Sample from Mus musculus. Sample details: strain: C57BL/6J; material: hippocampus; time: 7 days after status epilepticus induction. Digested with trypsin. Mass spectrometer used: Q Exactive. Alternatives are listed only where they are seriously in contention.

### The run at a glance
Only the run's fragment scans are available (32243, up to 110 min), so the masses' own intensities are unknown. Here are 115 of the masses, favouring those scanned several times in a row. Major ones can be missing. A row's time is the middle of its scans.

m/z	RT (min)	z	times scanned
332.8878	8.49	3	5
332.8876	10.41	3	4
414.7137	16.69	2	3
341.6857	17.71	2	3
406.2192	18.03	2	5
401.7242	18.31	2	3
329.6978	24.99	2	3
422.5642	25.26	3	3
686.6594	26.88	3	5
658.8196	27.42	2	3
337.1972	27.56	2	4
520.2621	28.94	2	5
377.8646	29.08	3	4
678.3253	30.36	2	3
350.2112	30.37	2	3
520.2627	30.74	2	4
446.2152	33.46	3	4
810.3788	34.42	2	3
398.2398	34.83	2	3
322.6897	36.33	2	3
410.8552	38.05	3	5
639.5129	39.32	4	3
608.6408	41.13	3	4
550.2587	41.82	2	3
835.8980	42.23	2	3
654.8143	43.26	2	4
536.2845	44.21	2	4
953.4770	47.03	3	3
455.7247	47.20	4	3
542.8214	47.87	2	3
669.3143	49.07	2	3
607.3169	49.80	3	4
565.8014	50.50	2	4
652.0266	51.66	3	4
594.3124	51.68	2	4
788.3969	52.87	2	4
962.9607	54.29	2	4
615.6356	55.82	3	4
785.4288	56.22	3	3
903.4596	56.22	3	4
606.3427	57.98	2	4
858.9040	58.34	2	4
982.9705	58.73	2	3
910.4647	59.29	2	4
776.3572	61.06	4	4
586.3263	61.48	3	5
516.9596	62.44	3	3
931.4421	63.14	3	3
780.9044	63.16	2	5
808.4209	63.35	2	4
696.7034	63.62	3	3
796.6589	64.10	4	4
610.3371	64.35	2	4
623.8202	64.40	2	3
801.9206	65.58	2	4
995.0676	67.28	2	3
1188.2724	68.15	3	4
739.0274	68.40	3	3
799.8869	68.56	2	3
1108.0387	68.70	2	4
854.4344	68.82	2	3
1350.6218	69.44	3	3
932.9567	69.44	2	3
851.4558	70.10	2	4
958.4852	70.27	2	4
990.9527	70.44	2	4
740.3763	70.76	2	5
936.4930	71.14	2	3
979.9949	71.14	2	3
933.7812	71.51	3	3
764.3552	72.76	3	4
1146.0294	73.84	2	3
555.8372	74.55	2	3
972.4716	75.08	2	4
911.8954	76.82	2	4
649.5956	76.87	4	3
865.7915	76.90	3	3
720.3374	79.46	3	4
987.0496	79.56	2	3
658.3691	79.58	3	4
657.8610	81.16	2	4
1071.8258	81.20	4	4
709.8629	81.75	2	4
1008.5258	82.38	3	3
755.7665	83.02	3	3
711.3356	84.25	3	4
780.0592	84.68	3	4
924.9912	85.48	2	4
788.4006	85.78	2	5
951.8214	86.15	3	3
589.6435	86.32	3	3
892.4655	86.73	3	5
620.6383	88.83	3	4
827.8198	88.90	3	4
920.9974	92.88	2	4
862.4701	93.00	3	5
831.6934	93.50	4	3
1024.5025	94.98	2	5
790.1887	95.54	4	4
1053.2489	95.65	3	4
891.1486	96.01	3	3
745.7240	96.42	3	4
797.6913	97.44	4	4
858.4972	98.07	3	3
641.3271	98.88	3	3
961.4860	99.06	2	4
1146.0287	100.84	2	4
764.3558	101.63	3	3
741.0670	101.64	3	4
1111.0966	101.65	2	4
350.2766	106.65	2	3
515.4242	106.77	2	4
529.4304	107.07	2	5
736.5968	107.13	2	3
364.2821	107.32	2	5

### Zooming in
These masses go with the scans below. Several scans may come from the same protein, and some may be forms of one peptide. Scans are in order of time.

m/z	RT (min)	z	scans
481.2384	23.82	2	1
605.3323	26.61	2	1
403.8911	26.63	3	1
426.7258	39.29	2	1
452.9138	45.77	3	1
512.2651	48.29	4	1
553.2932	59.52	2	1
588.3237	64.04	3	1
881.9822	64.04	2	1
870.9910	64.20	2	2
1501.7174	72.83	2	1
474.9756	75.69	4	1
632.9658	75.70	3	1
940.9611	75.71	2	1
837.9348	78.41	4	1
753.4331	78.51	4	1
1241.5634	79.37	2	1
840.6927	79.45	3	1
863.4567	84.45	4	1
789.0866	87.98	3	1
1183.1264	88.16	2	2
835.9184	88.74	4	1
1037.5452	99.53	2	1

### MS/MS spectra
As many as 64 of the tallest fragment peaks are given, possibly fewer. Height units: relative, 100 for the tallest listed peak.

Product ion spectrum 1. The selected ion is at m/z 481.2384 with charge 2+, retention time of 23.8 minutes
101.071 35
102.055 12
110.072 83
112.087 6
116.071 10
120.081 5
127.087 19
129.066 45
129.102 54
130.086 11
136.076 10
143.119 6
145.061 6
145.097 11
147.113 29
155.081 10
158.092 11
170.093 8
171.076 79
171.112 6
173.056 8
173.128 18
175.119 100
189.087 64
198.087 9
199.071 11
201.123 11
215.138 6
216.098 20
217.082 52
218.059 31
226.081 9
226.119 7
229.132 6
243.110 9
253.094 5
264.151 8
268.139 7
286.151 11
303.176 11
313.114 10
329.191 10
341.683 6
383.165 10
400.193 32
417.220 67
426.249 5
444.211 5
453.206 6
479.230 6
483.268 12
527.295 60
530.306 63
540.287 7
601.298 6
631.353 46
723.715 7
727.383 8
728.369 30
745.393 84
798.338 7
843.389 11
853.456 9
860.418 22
Best candidate: TDNTLNQR, probability 99%
Source protein: Polypyrimidine tract-binding protein 2 (Ptbp2, Q91Z31)
Explained peaks: y1 (175.119); y6 (745.393); y3 (417.220); a2 (189.087); y4 (530.306); b2 (217.082); y5 (631.353); Q immonium (101.071); y3-NH3 (400.193); y6-NH3 (728.369); y7 (860.418); internal NT (216.098); y1-NH3 (158.092); y7-NH3 (843.389); y2 (303.176); b2-H2O (199.071); y2-NH3 (286.151); b3-H2O (313.114); internal NT-H2O (198.087); internal NQ (243.110); y6-H2O (727.383); R-NH3 immonium (112.087); internal TL (215.138); internal DNTL (444.211)

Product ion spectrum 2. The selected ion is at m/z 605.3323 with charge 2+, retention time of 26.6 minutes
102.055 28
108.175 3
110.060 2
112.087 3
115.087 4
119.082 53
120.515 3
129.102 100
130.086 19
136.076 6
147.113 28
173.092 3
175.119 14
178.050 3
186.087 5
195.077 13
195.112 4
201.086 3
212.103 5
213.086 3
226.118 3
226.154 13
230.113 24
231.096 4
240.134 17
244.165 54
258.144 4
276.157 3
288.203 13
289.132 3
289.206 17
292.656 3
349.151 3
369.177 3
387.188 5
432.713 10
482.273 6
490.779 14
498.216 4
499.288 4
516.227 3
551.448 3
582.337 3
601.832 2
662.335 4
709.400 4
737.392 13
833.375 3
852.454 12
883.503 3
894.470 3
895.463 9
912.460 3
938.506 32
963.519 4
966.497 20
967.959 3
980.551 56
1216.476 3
Best candidate: TQPVREPSAPK, probability 99%
Source protein: Neural cell adhesion molecule 1 (Ncam1, P13595)
Explained peaks: y1-H2O (129.102); y9 (980.551); y2 (244.165); a9 (938.506); E immonium (102.055); y1 (147.113); b2 (230.113); b9 (966.497); y1-NH3 (130.086); y9++ (490.779); y2-H2O (226.154); b8 (895.463); y9-NH3++ (482.273); b2-H2O (212.103); y9-NH3 (963.519); y5 (499.288); b2-NH3 (213.086); y8 (883.503); b5 (582.337); R-NH3 immonium (112.087)

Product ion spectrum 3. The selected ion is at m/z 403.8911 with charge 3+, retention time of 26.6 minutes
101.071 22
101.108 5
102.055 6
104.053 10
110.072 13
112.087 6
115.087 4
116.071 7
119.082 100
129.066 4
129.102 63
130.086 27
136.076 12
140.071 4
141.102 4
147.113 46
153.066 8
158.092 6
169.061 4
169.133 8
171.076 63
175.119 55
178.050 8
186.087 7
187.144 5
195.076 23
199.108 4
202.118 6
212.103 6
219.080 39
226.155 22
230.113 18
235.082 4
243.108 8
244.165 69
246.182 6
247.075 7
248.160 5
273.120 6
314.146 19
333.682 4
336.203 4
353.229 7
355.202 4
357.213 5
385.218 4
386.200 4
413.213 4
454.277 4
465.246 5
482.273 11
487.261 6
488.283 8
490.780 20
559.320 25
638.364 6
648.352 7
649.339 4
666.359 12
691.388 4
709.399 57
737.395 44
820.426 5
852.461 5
The same neutral mass as scan 2, in a different charge state and at about the same time. The peaks in common include scan 2's b2, y1, y2 and y9++.
Best candidate: TQPVREPSAPK, probability 90%
Source protein: Neural cell adhesion molecule 1 (Ncam1, P13595)
Explained peaks: y2 (244.165); y1-H2O (129.102); y1 (147.113); y1-NH3 (130.086); y2-H2O (226.155); Q immonium (101.071); y9++ (490.780); b2 (230.113); internal PVREPS (666.359); y9-NH3++ (482.273); internal PVR (353.229); R-NH3 immonium (112.087); a2 (202.118); b2-H2O (212.103); E immonium (102.055); K immonium (101.108); internal VRE (385.218)

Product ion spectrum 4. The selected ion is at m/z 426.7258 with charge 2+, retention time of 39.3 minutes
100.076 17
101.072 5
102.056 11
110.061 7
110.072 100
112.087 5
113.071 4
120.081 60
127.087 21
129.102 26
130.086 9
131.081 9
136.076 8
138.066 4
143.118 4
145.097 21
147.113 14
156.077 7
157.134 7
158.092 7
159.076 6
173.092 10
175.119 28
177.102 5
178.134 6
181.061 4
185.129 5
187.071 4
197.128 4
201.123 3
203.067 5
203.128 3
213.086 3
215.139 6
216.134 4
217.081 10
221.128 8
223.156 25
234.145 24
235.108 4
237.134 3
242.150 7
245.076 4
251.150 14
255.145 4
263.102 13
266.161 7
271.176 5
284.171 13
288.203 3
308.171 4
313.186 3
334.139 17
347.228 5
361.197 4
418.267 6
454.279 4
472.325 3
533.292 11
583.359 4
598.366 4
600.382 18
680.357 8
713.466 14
Best candidate: ATFDAISK, probability 99%
Source protein: Small ribosomal subunit protein uS5 (Rps2, P25444)
Explained peaks: F immonium (120.081); y1-H2O (129.102); y2 (234.145); a2 (145.097); internal FDA (334.139); y1 (147.113); y5 (533.292); b2 (173.092); y1-NH3 (130.086); y6 (680.357); y4 (418.267); y3 (347.228); y2-H2O (216.134); y4-NH3++ (201.123)

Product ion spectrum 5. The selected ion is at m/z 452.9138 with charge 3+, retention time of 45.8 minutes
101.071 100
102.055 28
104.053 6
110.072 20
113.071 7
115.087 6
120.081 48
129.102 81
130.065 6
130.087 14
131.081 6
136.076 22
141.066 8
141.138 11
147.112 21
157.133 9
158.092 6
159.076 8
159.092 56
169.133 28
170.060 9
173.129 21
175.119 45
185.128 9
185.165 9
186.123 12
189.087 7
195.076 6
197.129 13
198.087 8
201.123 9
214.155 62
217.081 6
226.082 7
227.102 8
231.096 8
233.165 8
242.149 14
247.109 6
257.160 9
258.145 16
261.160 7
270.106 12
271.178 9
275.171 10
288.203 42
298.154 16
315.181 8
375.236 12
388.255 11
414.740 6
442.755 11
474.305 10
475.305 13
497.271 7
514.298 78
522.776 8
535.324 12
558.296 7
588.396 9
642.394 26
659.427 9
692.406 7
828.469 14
Best candidate: [Carbamidomethyl]-ALASEWKPEIR, probability 70% or something unlisted, probability 30%
Source protein: Neural cell adhesion molecule 1 (Ncam1, P13595), if the peptide is right
Explained peaks: a1 (101.071); y4 (514.298); a2 (214.155); W immonium (159.092); y1 (175.119); y2 (288.203); E immonium (102.055); y5 (642.394); b2 (242.149); y6 (828.469); internal LA (185.128); y2-NH3 (271.178); internal LA-CO (157.133); y8++ (522.776); internal AS-H2O (141.066); internal WK (315.181); internal PE (227.102); internal AS (159.076); y4-NH3 (497.271); internal SE-CO (189.087); y9++ (558.296); y6++ (414.740); internal AS-CO (131.081); y1-NH3 (158.092); internal SE (217.081)

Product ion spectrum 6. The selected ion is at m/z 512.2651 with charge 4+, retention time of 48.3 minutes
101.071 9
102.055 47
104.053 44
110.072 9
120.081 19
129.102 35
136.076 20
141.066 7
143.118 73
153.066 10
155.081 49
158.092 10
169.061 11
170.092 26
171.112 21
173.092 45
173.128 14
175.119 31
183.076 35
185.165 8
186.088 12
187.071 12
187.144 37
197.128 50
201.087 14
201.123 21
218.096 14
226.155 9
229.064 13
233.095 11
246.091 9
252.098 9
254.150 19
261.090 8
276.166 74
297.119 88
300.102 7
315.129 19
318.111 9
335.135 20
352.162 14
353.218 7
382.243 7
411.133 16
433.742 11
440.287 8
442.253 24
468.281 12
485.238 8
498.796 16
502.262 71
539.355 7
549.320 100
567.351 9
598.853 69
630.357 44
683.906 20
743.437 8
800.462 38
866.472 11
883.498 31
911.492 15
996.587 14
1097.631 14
Best candidate: EANMEGIVTIM[Carbamidomethyl]GLKPETR, probability 20% or EANME[Carbamidomethyl]GIVTIMGLKPETR, probability 10% or EANM[Carbamidomethyl]EGIVTIMGLKPETR, probability 5% or something unlisted, probability 65%
These differ only in where the modification sits.
Source protein: Neural cell adhesion molecule 1 (Ncam1, P13595), if the peptide is right
Explained peaks (best match): b3-H2O (297.119); y2 (276.166); y4 (502.262); a1 (102.055); a2 (173.092); y5 (630.357); M immonium (104.053); y7 (800.462); b2-H2O (183.076); y1 (175.119); b3 (315.129); b2 (201.087); internal LKPE (468.281); y1-NH3 (158.092); internal MEG (318.111); y4-NH3 (485.238); y6 (743.437); internal MEG-H2O (300.102)

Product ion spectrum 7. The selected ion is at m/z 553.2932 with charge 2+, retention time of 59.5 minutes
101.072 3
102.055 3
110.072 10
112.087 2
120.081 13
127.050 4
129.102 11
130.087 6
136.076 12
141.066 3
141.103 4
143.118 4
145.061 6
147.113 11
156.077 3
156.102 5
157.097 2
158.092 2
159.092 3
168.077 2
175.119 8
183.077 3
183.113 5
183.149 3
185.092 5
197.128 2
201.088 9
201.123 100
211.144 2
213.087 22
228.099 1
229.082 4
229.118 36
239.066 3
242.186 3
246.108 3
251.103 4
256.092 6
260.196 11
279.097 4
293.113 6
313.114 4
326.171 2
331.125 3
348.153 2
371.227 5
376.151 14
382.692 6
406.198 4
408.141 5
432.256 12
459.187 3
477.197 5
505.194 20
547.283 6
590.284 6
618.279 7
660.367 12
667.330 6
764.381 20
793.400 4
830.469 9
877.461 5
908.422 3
Best candidate: DILPDYELK, probability 99%
Source protein: Gamma-aminobutyric acid type B receptor subunit 1 (Gabbr1, Q9WV18)
Explained peaks: a2 (201.123); b2 (229.118); internal PD (213.087); internal PDYE (505.194); y6 (764.381); internal PDY (376.151); Y immonium (136.076); y1-H2O (129.102); y1 (147.113); y2 (260.196); internal PDYEL (618.279); y5 (667.330); internal YE (293.113); y6++ (382.692); y1-NH3 (130.087); internal PD-CO (185.092); internal DYE (408.141); y3-H2O (371.227); y7 (877.461); internal DY-CO (251.103); internal YEL (406.198); internal DY (279.097); y2-H2O (242.186); internal LP-CO (183.149); E immonium (102.055); internal LPD (326.171); internal LP (211.144)

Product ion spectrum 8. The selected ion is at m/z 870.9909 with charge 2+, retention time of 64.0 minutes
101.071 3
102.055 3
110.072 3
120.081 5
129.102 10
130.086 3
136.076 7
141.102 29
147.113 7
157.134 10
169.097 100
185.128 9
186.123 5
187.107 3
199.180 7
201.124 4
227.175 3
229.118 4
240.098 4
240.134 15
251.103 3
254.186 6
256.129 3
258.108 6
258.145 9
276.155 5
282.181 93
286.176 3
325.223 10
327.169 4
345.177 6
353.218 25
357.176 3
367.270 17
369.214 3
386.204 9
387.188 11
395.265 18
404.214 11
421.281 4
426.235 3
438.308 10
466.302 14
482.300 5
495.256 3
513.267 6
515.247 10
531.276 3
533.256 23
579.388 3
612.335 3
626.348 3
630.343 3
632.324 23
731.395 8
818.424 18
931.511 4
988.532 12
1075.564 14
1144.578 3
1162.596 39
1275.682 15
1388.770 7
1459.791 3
Best candidate: IAPALISSGISVVEQEK, probability 99%
Source protein: Gamma-enolase (Eno2, P17183)
Explained peaks: internal AP (169.097); b3 (282.181); y11 (1162.596); internal AP-CO (141.102); b4 (353.218); y4 (533.256); y5 (632.324); internal PALI (395.265); y7 (818.424); y12 (1275.682); internal APA (240.134); y10 (1075.564); b5 (466.302); y9 (988.532); y3 (404.214); y3-NH3 (387.188); y4-H2O (515.247); a2 (157.134); a5 (438.308); a4 (325.223); y1-H2O (129.102); y2-H2O (258.145); y3-H2O (386.204); b2 (185.128); y6 (731.395); y1 (147.113); y13 (1388.770); internal LI-CO (199.180); internal EQ (258.108); internal ISSG (345.177); a3 (254.186); y2 (276.155); internal PALIS (482.300); internal EQ-H2O (240.098); internal IS (201.124); internal VE (229.118); y8 (931.511); y1-NH3 (130.086); internal SVV (286.176); E immonium (102.055); internal SV (187.107); internal VEQ (357.176); y11-H2O (1144.578); y14 (1459.791); internal LI (227.175); b6 (579.388); Q immonium (101.071)

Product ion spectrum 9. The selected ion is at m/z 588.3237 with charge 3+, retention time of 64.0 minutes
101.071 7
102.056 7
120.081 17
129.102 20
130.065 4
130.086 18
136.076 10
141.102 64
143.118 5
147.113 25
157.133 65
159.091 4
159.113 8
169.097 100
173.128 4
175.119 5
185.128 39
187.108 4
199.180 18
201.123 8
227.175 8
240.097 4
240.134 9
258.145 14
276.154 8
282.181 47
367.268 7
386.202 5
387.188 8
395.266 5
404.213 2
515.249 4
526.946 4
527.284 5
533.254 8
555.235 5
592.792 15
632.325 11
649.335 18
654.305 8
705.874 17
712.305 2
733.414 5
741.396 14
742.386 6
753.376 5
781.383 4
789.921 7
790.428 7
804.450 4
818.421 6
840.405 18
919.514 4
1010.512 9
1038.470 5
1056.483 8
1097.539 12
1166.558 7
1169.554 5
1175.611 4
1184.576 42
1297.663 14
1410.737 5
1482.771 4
Compared with scan 8, this peptide measures about 21.98 Da heavier. Shared peaks include that scan's b2, b3, y1, y2 and y3. Moved by the same mass: scan 8's y4 to 555.235, y5 to 654.305, y6 to 753.376, y7 to 840.405, y9 to 1010.512.
Best candidate: IAPALISSGISVVEQEK and a sodium ion in place of a proton (+21.982 Da), position not fixed by the fragments, probability 90%
Source protein: Gamma-enolase (Eno2, P17183)
Explained peaks: internal AP (169.097); a2 (157.133); internal AP-CO (141.102); b3 (282.181); y11 (1184.576); b2 (185.128); y1 (147.113); y1-H2O (129.102); y12++ (649.335); y7 (840.405); y1-NH3 (130.086); internal LI-CO (199.180); y13++ (705.874); y11++ (592.792); y14++ (741.396); y2-H2O (258.145); y12 (1297.663); y10 (1097.539); internal APA (240.134); y9 (1010.512); y3-NH3 (387.188); y5 (654.305); y2 (276.154); internal SV-CO (159.113); internal LI (227.175); internal IS (201.123); E immonium (102.056); y15++ iso1 (790.428); Q immonium (101.071); y11-H2O (1166.558); y15++ (789.921); internal PALI (395.266); y4 (555.235); y6 (753.376); y15+++ iso1 (527.284); y13 (1410.737); y3-H2O (386.202); y15+++ (526.946); internal IS-CO (173.128); internal SV (187.108); y3 (404.213)

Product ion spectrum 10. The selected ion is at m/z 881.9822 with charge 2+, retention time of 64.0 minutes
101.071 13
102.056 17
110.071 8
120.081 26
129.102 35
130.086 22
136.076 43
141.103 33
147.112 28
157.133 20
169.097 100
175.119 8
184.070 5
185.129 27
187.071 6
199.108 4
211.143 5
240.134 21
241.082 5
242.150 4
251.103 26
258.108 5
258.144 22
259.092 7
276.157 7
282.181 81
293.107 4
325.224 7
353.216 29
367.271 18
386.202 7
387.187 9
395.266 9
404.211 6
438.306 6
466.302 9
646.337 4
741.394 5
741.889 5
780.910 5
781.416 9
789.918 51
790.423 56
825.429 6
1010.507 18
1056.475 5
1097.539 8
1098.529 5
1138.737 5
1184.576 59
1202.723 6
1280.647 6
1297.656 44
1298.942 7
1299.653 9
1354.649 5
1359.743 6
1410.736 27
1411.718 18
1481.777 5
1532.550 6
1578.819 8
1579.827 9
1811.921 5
Same neutral mass as scan 9, in a different charge state and at about the same time. Shared peaks include that scan's y3, y9, y10, y11, y12, y13, y14++ and y15++.
Best candidate: IAPALISSGISVVEQEK + a sodium ion in place of a proton (+21.982 Da) (site open), probability 90%
Source protein: Gamma-enolase (Eno2, P17183)
Explained peaks: internal AP (169.097); b3 (282.181); y11 (1184.576); y15++ iso1 (790.423); y15++ (789.918); y12 (1297.656); y1-H2O (129.102); internal AP-CO (141.103); b4 (353.216); y1 (147.112); y13 (1410.736); b2 (185.129); y2-H2O (258.144); y1-NH3 (130.086); internal APA (240.134); a2 (157.133); y9 (1010.507); E immonium (102.056); Q immonium (101.071); b5 (466.302); y3-NH3 (387.187); internal PALI (395.266); y15 iso1 (1579.827); y15-NH3++ (781.416); y15 (1578.819); y10 (1097.539); y3-H2O (386.202); y2 (276.157); a4 (325.224); b14 (1359.743); y12-NH3 (1280.647); y16++ (825.429); a5 (438.306); y3 (404.211); y14 (1481.777); internal QE (258.108); y15-H2O++ (780.910); y14++ (741.394)

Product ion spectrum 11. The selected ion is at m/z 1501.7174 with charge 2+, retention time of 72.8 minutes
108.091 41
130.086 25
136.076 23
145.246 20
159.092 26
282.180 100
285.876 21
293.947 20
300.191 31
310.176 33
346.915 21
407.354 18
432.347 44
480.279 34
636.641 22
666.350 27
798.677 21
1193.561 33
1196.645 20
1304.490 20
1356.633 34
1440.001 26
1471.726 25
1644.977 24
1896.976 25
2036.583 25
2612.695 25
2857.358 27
Best candidate: ISVVWNDDDSSTLTIYNANIDDAGIYK, probability 60% or something unlisted, probability 40%
Source protein: Neural cell adhesion molecule 1 (Ncam1, P13595), if the peptide is right
Explained peaks: b3-H2O (282.180); y4 (480.279); y12 (1356.633); y2 (310.176); y11 (1193.561); b3 (300.191); y6 (666.350); W immonium (159.092); y1-NH3 (130.086); Y immonium (136.076)

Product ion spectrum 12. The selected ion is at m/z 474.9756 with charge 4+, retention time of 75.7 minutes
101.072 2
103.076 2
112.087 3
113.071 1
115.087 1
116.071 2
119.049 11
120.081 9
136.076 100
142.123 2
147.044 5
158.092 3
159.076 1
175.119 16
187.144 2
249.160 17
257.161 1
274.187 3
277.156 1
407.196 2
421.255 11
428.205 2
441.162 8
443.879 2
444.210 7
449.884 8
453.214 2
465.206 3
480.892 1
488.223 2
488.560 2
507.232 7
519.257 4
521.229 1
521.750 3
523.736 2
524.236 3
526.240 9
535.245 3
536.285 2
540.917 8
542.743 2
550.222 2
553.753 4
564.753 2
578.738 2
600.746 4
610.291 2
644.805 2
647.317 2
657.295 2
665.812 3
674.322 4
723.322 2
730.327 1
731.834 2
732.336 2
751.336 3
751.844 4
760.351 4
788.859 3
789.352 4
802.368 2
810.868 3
Best candidate: no confident match

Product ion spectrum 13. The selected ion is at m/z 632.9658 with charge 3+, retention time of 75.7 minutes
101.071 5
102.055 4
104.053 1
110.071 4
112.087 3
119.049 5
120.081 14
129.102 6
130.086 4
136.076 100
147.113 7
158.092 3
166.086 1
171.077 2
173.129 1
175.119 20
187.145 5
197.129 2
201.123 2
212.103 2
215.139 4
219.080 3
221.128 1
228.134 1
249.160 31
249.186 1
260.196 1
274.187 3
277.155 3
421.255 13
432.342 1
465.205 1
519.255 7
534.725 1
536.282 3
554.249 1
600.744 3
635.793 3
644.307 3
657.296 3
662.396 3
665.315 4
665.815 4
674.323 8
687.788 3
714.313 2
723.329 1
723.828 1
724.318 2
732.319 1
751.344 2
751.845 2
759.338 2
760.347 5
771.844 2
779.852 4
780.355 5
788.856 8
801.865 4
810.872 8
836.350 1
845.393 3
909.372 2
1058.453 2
Best candidate: no peptide assigned

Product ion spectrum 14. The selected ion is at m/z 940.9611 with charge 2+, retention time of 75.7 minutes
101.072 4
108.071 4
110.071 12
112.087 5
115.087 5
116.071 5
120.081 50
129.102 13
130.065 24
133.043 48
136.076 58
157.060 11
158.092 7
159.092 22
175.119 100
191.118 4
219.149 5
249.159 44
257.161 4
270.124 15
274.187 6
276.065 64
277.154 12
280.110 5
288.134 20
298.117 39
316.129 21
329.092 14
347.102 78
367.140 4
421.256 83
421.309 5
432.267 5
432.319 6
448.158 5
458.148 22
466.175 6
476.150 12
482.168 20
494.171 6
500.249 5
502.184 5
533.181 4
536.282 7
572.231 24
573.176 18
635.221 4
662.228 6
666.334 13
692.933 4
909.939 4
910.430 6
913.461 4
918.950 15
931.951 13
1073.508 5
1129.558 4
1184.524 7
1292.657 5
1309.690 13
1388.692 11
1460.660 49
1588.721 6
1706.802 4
Best candidate: YITGDQLGALYQDFVR, carrying a sodium ion in place of a proton (+21.982 Da) at an undetermined site, probability 40% or something unlisted, probability 60%
Source protein: Gamma-enolase (Eno2, P17183), if the peptide is right
Explained peaks: y1 (175.119); y3 (421.256); Y immonium (136.076); F immonium (120.081); b13 (1460.660); a2 (249.159); b5 (572.231); y11 (1309.690); p-H2O++ (931.951); b2 (277.154); y1-NH3 (158.092); y4 (536.282); y2 (274.187); y11-NH3 (1292.657); R-NH3 immonium (112.087); y2-NH3 (257.161); b15 (1706.802); Q immonium (101.072)

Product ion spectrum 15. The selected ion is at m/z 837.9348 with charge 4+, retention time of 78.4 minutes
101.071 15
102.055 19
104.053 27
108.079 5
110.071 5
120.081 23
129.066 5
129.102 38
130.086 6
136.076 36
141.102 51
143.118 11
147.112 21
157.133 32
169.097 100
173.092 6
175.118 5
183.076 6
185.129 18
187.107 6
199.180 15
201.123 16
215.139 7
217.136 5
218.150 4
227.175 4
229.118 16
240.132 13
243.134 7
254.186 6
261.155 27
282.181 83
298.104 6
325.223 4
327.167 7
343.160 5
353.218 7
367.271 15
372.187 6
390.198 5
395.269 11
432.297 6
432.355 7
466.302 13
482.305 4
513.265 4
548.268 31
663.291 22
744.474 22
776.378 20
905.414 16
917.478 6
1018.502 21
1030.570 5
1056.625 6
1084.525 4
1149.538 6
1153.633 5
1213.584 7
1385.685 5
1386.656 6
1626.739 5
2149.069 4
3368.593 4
Against scan 10, the neutral mass is about 1585.76 Da heavier. Shared peaks include scan 10's b2, b3, b4, b5 and y1.
Best candidate: IAPALISSGISVVEQEKLDNLMLELDGTENK plus a sodium ion in place of a proton (+21.982 Da), site not determined, probability 90%
Source protein: Gamma-enolase (Eno2, P17183)
Explained peaks: internal AP (169.097); b3 (282.181); internal AP-CO (141.102); y1-H2O (129.102); a2 (157.133); y5 (548.268); M immonium (104.053); y2 (261.155); y6 (663.291); y1 (147.112); y9 (1018.502); y7 (776.378); E immonium (102.055); b2 (185.129); internal VE (229.118); y8 (905.414); internal IS (201.123); Q immonium (101.071); internal LI-CO (199.180); internal APA (240.132); b5 (466.302); y21++ (1213.584); internal LE-CO (215.139); internal LE (243.134); b4 (353.218); y10 (1149.538); y3-H2O (372.187); y1-NH3 (130.086); internal SV (187.107); a3 (254.186); y25++ (1385.685); y3 (390.198); a4 (325.223); internal LI (227.175)

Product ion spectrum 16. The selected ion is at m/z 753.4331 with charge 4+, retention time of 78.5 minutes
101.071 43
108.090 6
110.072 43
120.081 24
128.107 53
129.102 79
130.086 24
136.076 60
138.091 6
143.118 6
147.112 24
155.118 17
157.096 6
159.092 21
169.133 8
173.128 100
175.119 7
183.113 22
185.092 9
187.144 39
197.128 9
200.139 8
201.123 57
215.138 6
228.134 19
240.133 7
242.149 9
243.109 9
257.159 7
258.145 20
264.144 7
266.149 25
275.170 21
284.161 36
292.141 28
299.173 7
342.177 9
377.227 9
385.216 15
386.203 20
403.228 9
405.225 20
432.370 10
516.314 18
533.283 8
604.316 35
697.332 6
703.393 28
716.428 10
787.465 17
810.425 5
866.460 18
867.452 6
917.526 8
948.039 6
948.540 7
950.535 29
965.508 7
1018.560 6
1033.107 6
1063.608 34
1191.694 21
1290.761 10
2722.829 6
Best candidate: VTTLPGHIQAVYVQNVVKLYASILQQK, probability 90%
Source protein: AP-3 complex subunit delta-1 (Ap3d1, O54774)
Explained peaks: a2 (173.128); y1-H2O (129.102); Y immonium (136.076); b2 (201.123); Q immonium (101.071); H immonium (110.072); internal TL-CO (187.144); b3-H2O (284.161); internal PGHIQA (604.316); y9 (1063.608); y8 (950.535); internal PGH (292.141); y1-NH3 (130.086); y1 (147.112); b2-H2O (183.113); y10 (1191.694); y2 (275.170); y3-NH3 (386.203); y2-NH3 (258.145); internal LPGH (405.225); internal VQ (228.134); y4 (516.314); y7 (787.465); y3-H2O (385.216); y11 (1290.761); y6 (716.428); internal IQ (242.149); internal VQN (342.177); internal QN (243.109); internal TL-H2O (197.128); y3 (403.228); internal VQ-CO (200.139); internal PGHIQ (533.283); internal QAV (299.173); y2-H2O (257.159); b10 (1018.560); internal TL (215.138); y2++ (138.091)

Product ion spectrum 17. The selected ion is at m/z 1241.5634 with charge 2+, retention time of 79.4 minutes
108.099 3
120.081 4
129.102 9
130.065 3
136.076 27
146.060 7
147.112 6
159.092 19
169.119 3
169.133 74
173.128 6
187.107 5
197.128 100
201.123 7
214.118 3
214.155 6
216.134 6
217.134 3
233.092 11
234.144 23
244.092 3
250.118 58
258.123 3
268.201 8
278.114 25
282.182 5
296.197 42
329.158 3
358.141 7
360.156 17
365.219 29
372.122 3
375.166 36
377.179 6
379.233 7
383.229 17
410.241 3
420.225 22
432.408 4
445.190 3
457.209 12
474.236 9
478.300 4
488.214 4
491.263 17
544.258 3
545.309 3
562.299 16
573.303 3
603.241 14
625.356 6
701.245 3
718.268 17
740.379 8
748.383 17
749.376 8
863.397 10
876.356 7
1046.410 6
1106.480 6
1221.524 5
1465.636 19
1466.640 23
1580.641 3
Best candidate: NYPVVSIEDPFDQDDWAAWSK, probability 99%
Source protein: Gamma-enolase (Eno2, P17183)
Explained peaks: internal PV (197.128); internal PV-CO (169.133); a2 (250.118); internal PVV (296.197); b3 (375.166); Y immonium (136.076); b2 (278.114); y12 iso1 (1466.640); y2 (234.144); y3 (420.225); y12 (1465.636); W immonium (159.092); y6 (748.383); internal PFDQDD (718.268); y4 (491.263); internal PVVS (383.229); internal DPF (360.156); y5 (562.299); internal PFDQD (603.241); b4-NH3 (457.209); y7 (863.397); b4 (474.236); y1-H2O (129.102); internal SI (201.123); b3-NH3 (358.141); internal SI-CO (173.128); y1 (147.112); y2-H2O (216.134); internal PVVSIE (625.356); y9 (1106.480); y10 (1221.524); internal VS (187.107); F immonium (120.081); internal PFDQ (488.214); internal DQ (244.092); b5 (573.303); internal WAA (329.158); internal WA (258.123); y13 (1580.641); a5 (545.309); internal SIED (445.190)

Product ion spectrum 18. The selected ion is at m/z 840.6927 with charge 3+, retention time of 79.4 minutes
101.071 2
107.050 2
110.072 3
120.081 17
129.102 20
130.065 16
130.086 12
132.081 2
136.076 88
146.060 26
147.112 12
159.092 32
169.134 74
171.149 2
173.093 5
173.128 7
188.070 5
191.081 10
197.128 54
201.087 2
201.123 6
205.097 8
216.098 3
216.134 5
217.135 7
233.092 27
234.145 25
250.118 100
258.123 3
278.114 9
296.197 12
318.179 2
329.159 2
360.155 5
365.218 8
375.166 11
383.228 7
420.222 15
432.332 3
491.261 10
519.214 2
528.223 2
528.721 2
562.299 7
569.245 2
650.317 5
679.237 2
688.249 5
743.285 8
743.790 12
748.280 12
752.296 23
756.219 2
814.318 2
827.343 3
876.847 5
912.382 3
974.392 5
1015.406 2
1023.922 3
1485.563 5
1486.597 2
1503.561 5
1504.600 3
Relative to scan 17, the neutral mass is about 37.94 Da heavier. Shared peaks include scan 17's b2, b3, y1, y2, y3, y4 and y5.
Best candidate: NYPVVSIEDPFDQDDWAAWSK plus a calcium ion in place of two protons (+37.947 Da), site not determined, probability 90%
Source protein: Gamma-enolase (Eno2, P17183)
Explained peaks: a2 (250.118); Y immonium (136.076); internal PV-CO (169.134); internal PV (197.128); W immonium (159.092); y2 (234.145); y12++ (752.296); y1-H2O (129.102); F immonium (120.081); y3 (420.222); y1 (147.112); y12-NH3++ (743.790); y1-NH3 (130.086); internal PVV (296.197); b3 (375.166); y4 (491.261); b2 (278.114); y12-H2O++ (743.285); internal SI-CO (173.128); y5 (562.299); internal PVVS (383.228); internal SI (201.123); y2-H2O (216.134); y16++ (974.392); y12-H2O (1485.563); internal DPF (360.155); y17++ (1023.922); internal WA (258.123); internal PFDQD[Cation:Ca]D (756.219); Q immonium (101.071); y17-NH3++ (1015.406); internal WAA (329.159)

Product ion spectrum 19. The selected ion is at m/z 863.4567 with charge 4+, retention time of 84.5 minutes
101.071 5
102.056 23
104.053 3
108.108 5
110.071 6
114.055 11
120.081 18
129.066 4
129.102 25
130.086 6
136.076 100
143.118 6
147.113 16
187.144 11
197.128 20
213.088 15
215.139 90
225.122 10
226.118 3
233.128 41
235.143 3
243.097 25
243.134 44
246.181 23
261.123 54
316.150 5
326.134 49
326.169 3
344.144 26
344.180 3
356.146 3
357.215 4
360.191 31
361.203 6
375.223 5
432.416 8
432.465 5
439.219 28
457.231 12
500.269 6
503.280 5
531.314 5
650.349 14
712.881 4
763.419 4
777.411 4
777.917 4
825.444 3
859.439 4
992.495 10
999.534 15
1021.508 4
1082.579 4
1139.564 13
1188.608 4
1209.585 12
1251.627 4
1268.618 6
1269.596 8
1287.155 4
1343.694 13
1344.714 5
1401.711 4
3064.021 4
Best candidate: EIYPYVIQELRPTLNELGISTPEELGLDKV with a sodium ion in place of a proton (+21.982 Da) (unlocalised), probability 40% or something unlisted, probability 60%
Source protein: Cytochrome c oxidase subunit 5A, mitochondrial (Cox5a, P12787), if the peptide is right
Explained peaks: Y immonium (136.076); a2 (215.139); b2 (243.134); internal PYV (360.191); a1 (102.056); y2 (246.181); y24++ (1343.694); y11 (1209.585); b2-H2O (225.122); y3 (361.203); y5 (531.314); Q immonium (101.071); y9 (1021.508); y23++ (1287.155); y7-H2O (777.411); y16-H2O++ (859.439); y3-NH3 (344.180)

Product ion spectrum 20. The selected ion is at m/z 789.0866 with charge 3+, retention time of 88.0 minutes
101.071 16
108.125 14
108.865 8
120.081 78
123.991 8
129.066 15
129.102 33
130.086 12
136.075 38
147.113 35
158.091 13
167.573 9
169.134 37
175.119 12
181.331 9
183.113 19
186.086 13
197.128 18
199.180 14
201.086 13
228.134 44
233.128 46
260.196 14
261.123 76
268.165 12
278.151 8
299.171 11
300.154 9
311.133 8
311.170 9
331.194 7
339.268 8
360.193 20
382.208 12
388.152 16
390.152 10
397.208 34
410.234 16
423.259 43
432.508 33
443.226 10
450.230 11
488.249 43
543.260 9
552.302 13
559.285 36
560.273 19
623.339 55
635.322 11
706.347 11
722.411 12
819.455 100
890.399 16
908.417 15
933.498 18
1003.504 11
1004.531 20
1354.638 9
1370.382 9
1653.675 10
Best candidate: GAVPYVQAFDSLLANPVAEYLK, probability 99%
Source protein: Adenylyl cyclase-associated protein 1 (Cap1, P40124)
Explained peaks: y7 (819.455); F immonium (120.081); internal PY (261.123); y5 (623.339); internal PY-CO (233.128); b3 (228.134); y3 (423.259); b5 (488.249); Y immonium (136.075); internal VP-CO (169.134); internal PYVQA (559.285); y1 (147.113); internal PVAE (397.208); y1-H2O (129.102); internal VPY (360.193); y9 (1004.531); internal PVAEY (560.273); internal VP (197.128); a2 (101.071); y7++ (410.234); b2 (129.066); y2 (260.196); y4 (552.302); internal AN (186.086); internal AE (201.086); internal AN-CO (158.091); y6 (722.411); y1-NH3 (130.086); internal ANPV (382.208); internal AVP (268.165); internal VQA (299.171); internal VAE (300.154); internal NPV (311.170)

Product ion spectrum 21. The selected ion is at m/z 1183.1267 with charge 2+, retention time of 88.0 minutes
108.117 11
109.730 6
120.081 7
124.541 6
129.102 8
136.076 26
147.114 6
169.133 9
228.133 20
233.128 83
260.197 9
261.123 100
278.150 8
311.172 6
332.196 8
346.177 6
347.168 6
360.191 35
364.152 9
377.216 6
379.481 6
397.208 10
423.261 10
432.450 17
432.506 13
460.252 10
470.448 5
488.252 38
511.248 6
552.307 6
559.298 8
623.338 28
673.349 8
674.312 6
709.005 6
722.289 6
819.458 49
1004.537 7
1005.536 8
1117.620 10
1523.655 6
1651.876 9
The same neutral mass as scan 20, in a different charge state and at about the same time. The peaks in common include that scan's b5, y1, y2, y3, y4, y5, y7 and y9.
Best candidate: GAVPYVQAFDSLLANPVAEYLK, probability 90%
Source protein: Adenylyl cyclase-associated protein 1 (Cap1, P40124)
Explained peaks: y7 (819.458); b5 (488.252); internal VPY (360.191); y5 (623.338); Y immonium (136.076); b3 (228.133); y10 (1117.620); y3 (423.261); a5 (460.252); internal PVAE (397.208); internal AEY (364.152); y2 (260.197); y1-H2O (129.102); y9 iso1 (1005.536); y9 (1004.537); F immonium (120.081); internal NPV (311.172); y1 (147.114); y4 (552.307)

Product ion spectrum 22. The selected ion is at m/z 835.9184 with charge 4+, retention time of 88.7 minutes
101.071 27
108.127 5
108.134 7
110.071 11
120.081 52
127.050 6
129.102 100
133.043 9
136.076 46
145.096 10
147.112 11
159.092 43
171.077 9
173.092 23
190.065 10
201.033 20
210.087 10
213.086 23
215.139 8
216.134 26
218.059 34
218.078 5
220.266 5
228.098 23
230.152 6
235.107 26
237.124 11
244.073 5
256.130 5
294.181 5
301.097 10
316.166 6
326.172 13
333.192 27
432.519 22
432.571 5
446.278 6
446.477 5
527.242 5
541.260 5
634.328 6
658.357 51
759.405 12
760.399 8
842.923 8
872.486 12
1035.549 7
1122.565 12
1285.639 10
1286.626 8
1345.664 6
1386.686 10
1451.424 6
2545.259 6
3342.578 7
Best candidate: GC[Carbamidomethyl]TATLGNFAKATFDAISKTYSYLTPDLWK, probability 90%
Source protein: Small ribosomal subunit protein uS5 (Rps2, P25444)
Explained peaks: y1-H2O (129.102); F immonium (120.081); y5 (658.357); Y immonium (136.076); W immonium (159.092); b2 (218.059); y2 (333.192); internal SK (216.134); internal TA (173.092); internal PD (213.086); internal PDL (326.172); y6 (759.405); y7 (872.486); y9 (1122.565); y1 (147.112); y11 (1386.686); y10 (1285.639); internal TA-CO (145.096); a2 (190.065); b3-H2O (301.097); C(cam) immonium (133.043); internal TL (215.139); y8 (1035.549); y3 (446.278); y2-NH3 (316.166); y16+++ (634.328)

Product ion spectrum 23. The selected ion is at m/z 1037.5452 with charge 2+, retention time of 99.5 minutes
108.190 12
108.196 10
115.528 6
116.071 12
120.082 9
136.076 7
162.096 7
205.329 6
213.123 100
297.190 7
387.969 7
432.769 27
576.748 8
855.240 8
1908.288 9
Best candidate: GESGFFPINYVEVIVPLPP, probability 60% or something unlisted, probability 40%
Source protein: Endophilin-A3 (Sh3gl3, Q62421), if the peptide is right
Explained peaks: y2 (213.123); y1 (116.071); F immonium (120.082); Y immonium (136.076)

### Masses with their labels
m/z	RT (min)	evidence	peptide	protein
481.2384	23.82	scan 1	TDNTLNQR	Ptbp2
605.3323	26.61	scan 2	TQPVREPSAPK	Ncam1
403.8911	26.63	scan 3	TQPVREPSAPK	Ncam1
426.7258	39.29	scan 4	ATFDAISK	Rps2
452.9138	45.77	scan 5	[Carbamidomethyl]-ALASEWKPEIR (uncertain)	Ncam1, if the peptide is right
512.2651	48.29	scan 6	EANMEGIVTIM[Carbamidomethyl]GLKPETR (only a guess)	Ncam1, if the peptide is right
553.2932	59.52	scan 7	DILPDYELK	Gabbr1
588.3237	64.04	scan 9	IAPALISSGISVVEQEK and a sodium ion in place of a proton (+21.982 Da), position not fixed by the fragments	Eno2
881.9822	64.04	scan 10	IAPALISSGISVVEQEK + a sodium ion in place of a proton (+21.982 Da) (site open)	Eno2
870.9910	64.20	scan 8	IAPALISSGISVVEQEK	Eno2
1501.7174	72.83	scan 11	ISVVWNDDDSSTLTIYNANIDDAGIYK (uncertain)	Ncam1, if the peptide is right
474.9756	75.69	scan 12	no label	-
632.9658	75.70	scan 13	no label	-
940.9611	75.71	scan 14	YITGDQLGALYQDFVR with a sodium ion in place of a proton (+21.982 Da); the site is not settled (only a guess)	Eno2, if the peptide is right
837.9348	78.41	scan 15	IAPALISSGISVVEQEKLDNLMLELDGTENK and a sodium ion in place of a proton (+21.982 Da), position not fixed by the fragments	Eno2
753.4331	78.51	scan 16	VTTLPGHIQAVYVQNVVKLYASILQQK	Ap3d1
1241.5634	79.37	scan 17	NYPVVSIEDPFDQDDWAAWSK	Eno2
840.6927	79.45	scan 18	NYPVVSIEDPFDQDDWAAWSK with a calcium ion in place of two protons (+37.947 Da) (unlocalised)	Eno2
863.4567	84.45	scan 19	EIYPYVIQELRPTLNELGISTPEELGLDKV plus a sodium ion in place of a proton (+21.982 Da), site not determined (only a guess)	Cox5a, if the peptide is right
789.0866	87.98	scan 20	GAVPYVQAFDSLLANPVAEYLK	Cap1
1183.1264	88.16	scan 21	GAVPYVQAFDSLLANPVAEYLK	Cap1
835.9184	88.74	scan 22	GC[Carbamidomethyl]TATLGNFAKATFDAISKTYSYLTPDLWK	Rps2
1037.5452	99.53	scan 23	GESGFFPINYVEVIVPLPP (uncertain)	Sh3gl3, if the peptide is right

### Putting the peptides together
- Scans 4 and 22: 2 peptides of Small ribosomal subunit protein uS5 (Rps2, P25444). These scans cover residues 228-257 of its 293 residues.
- Scans 8, 9, 10, 15, 17 and 18: 3 peptides of Gamma-enolase (Eno2, P17183). These scans cover residues 73-103 and 286-306 of its 434 residues. Scan 14 may belong here too.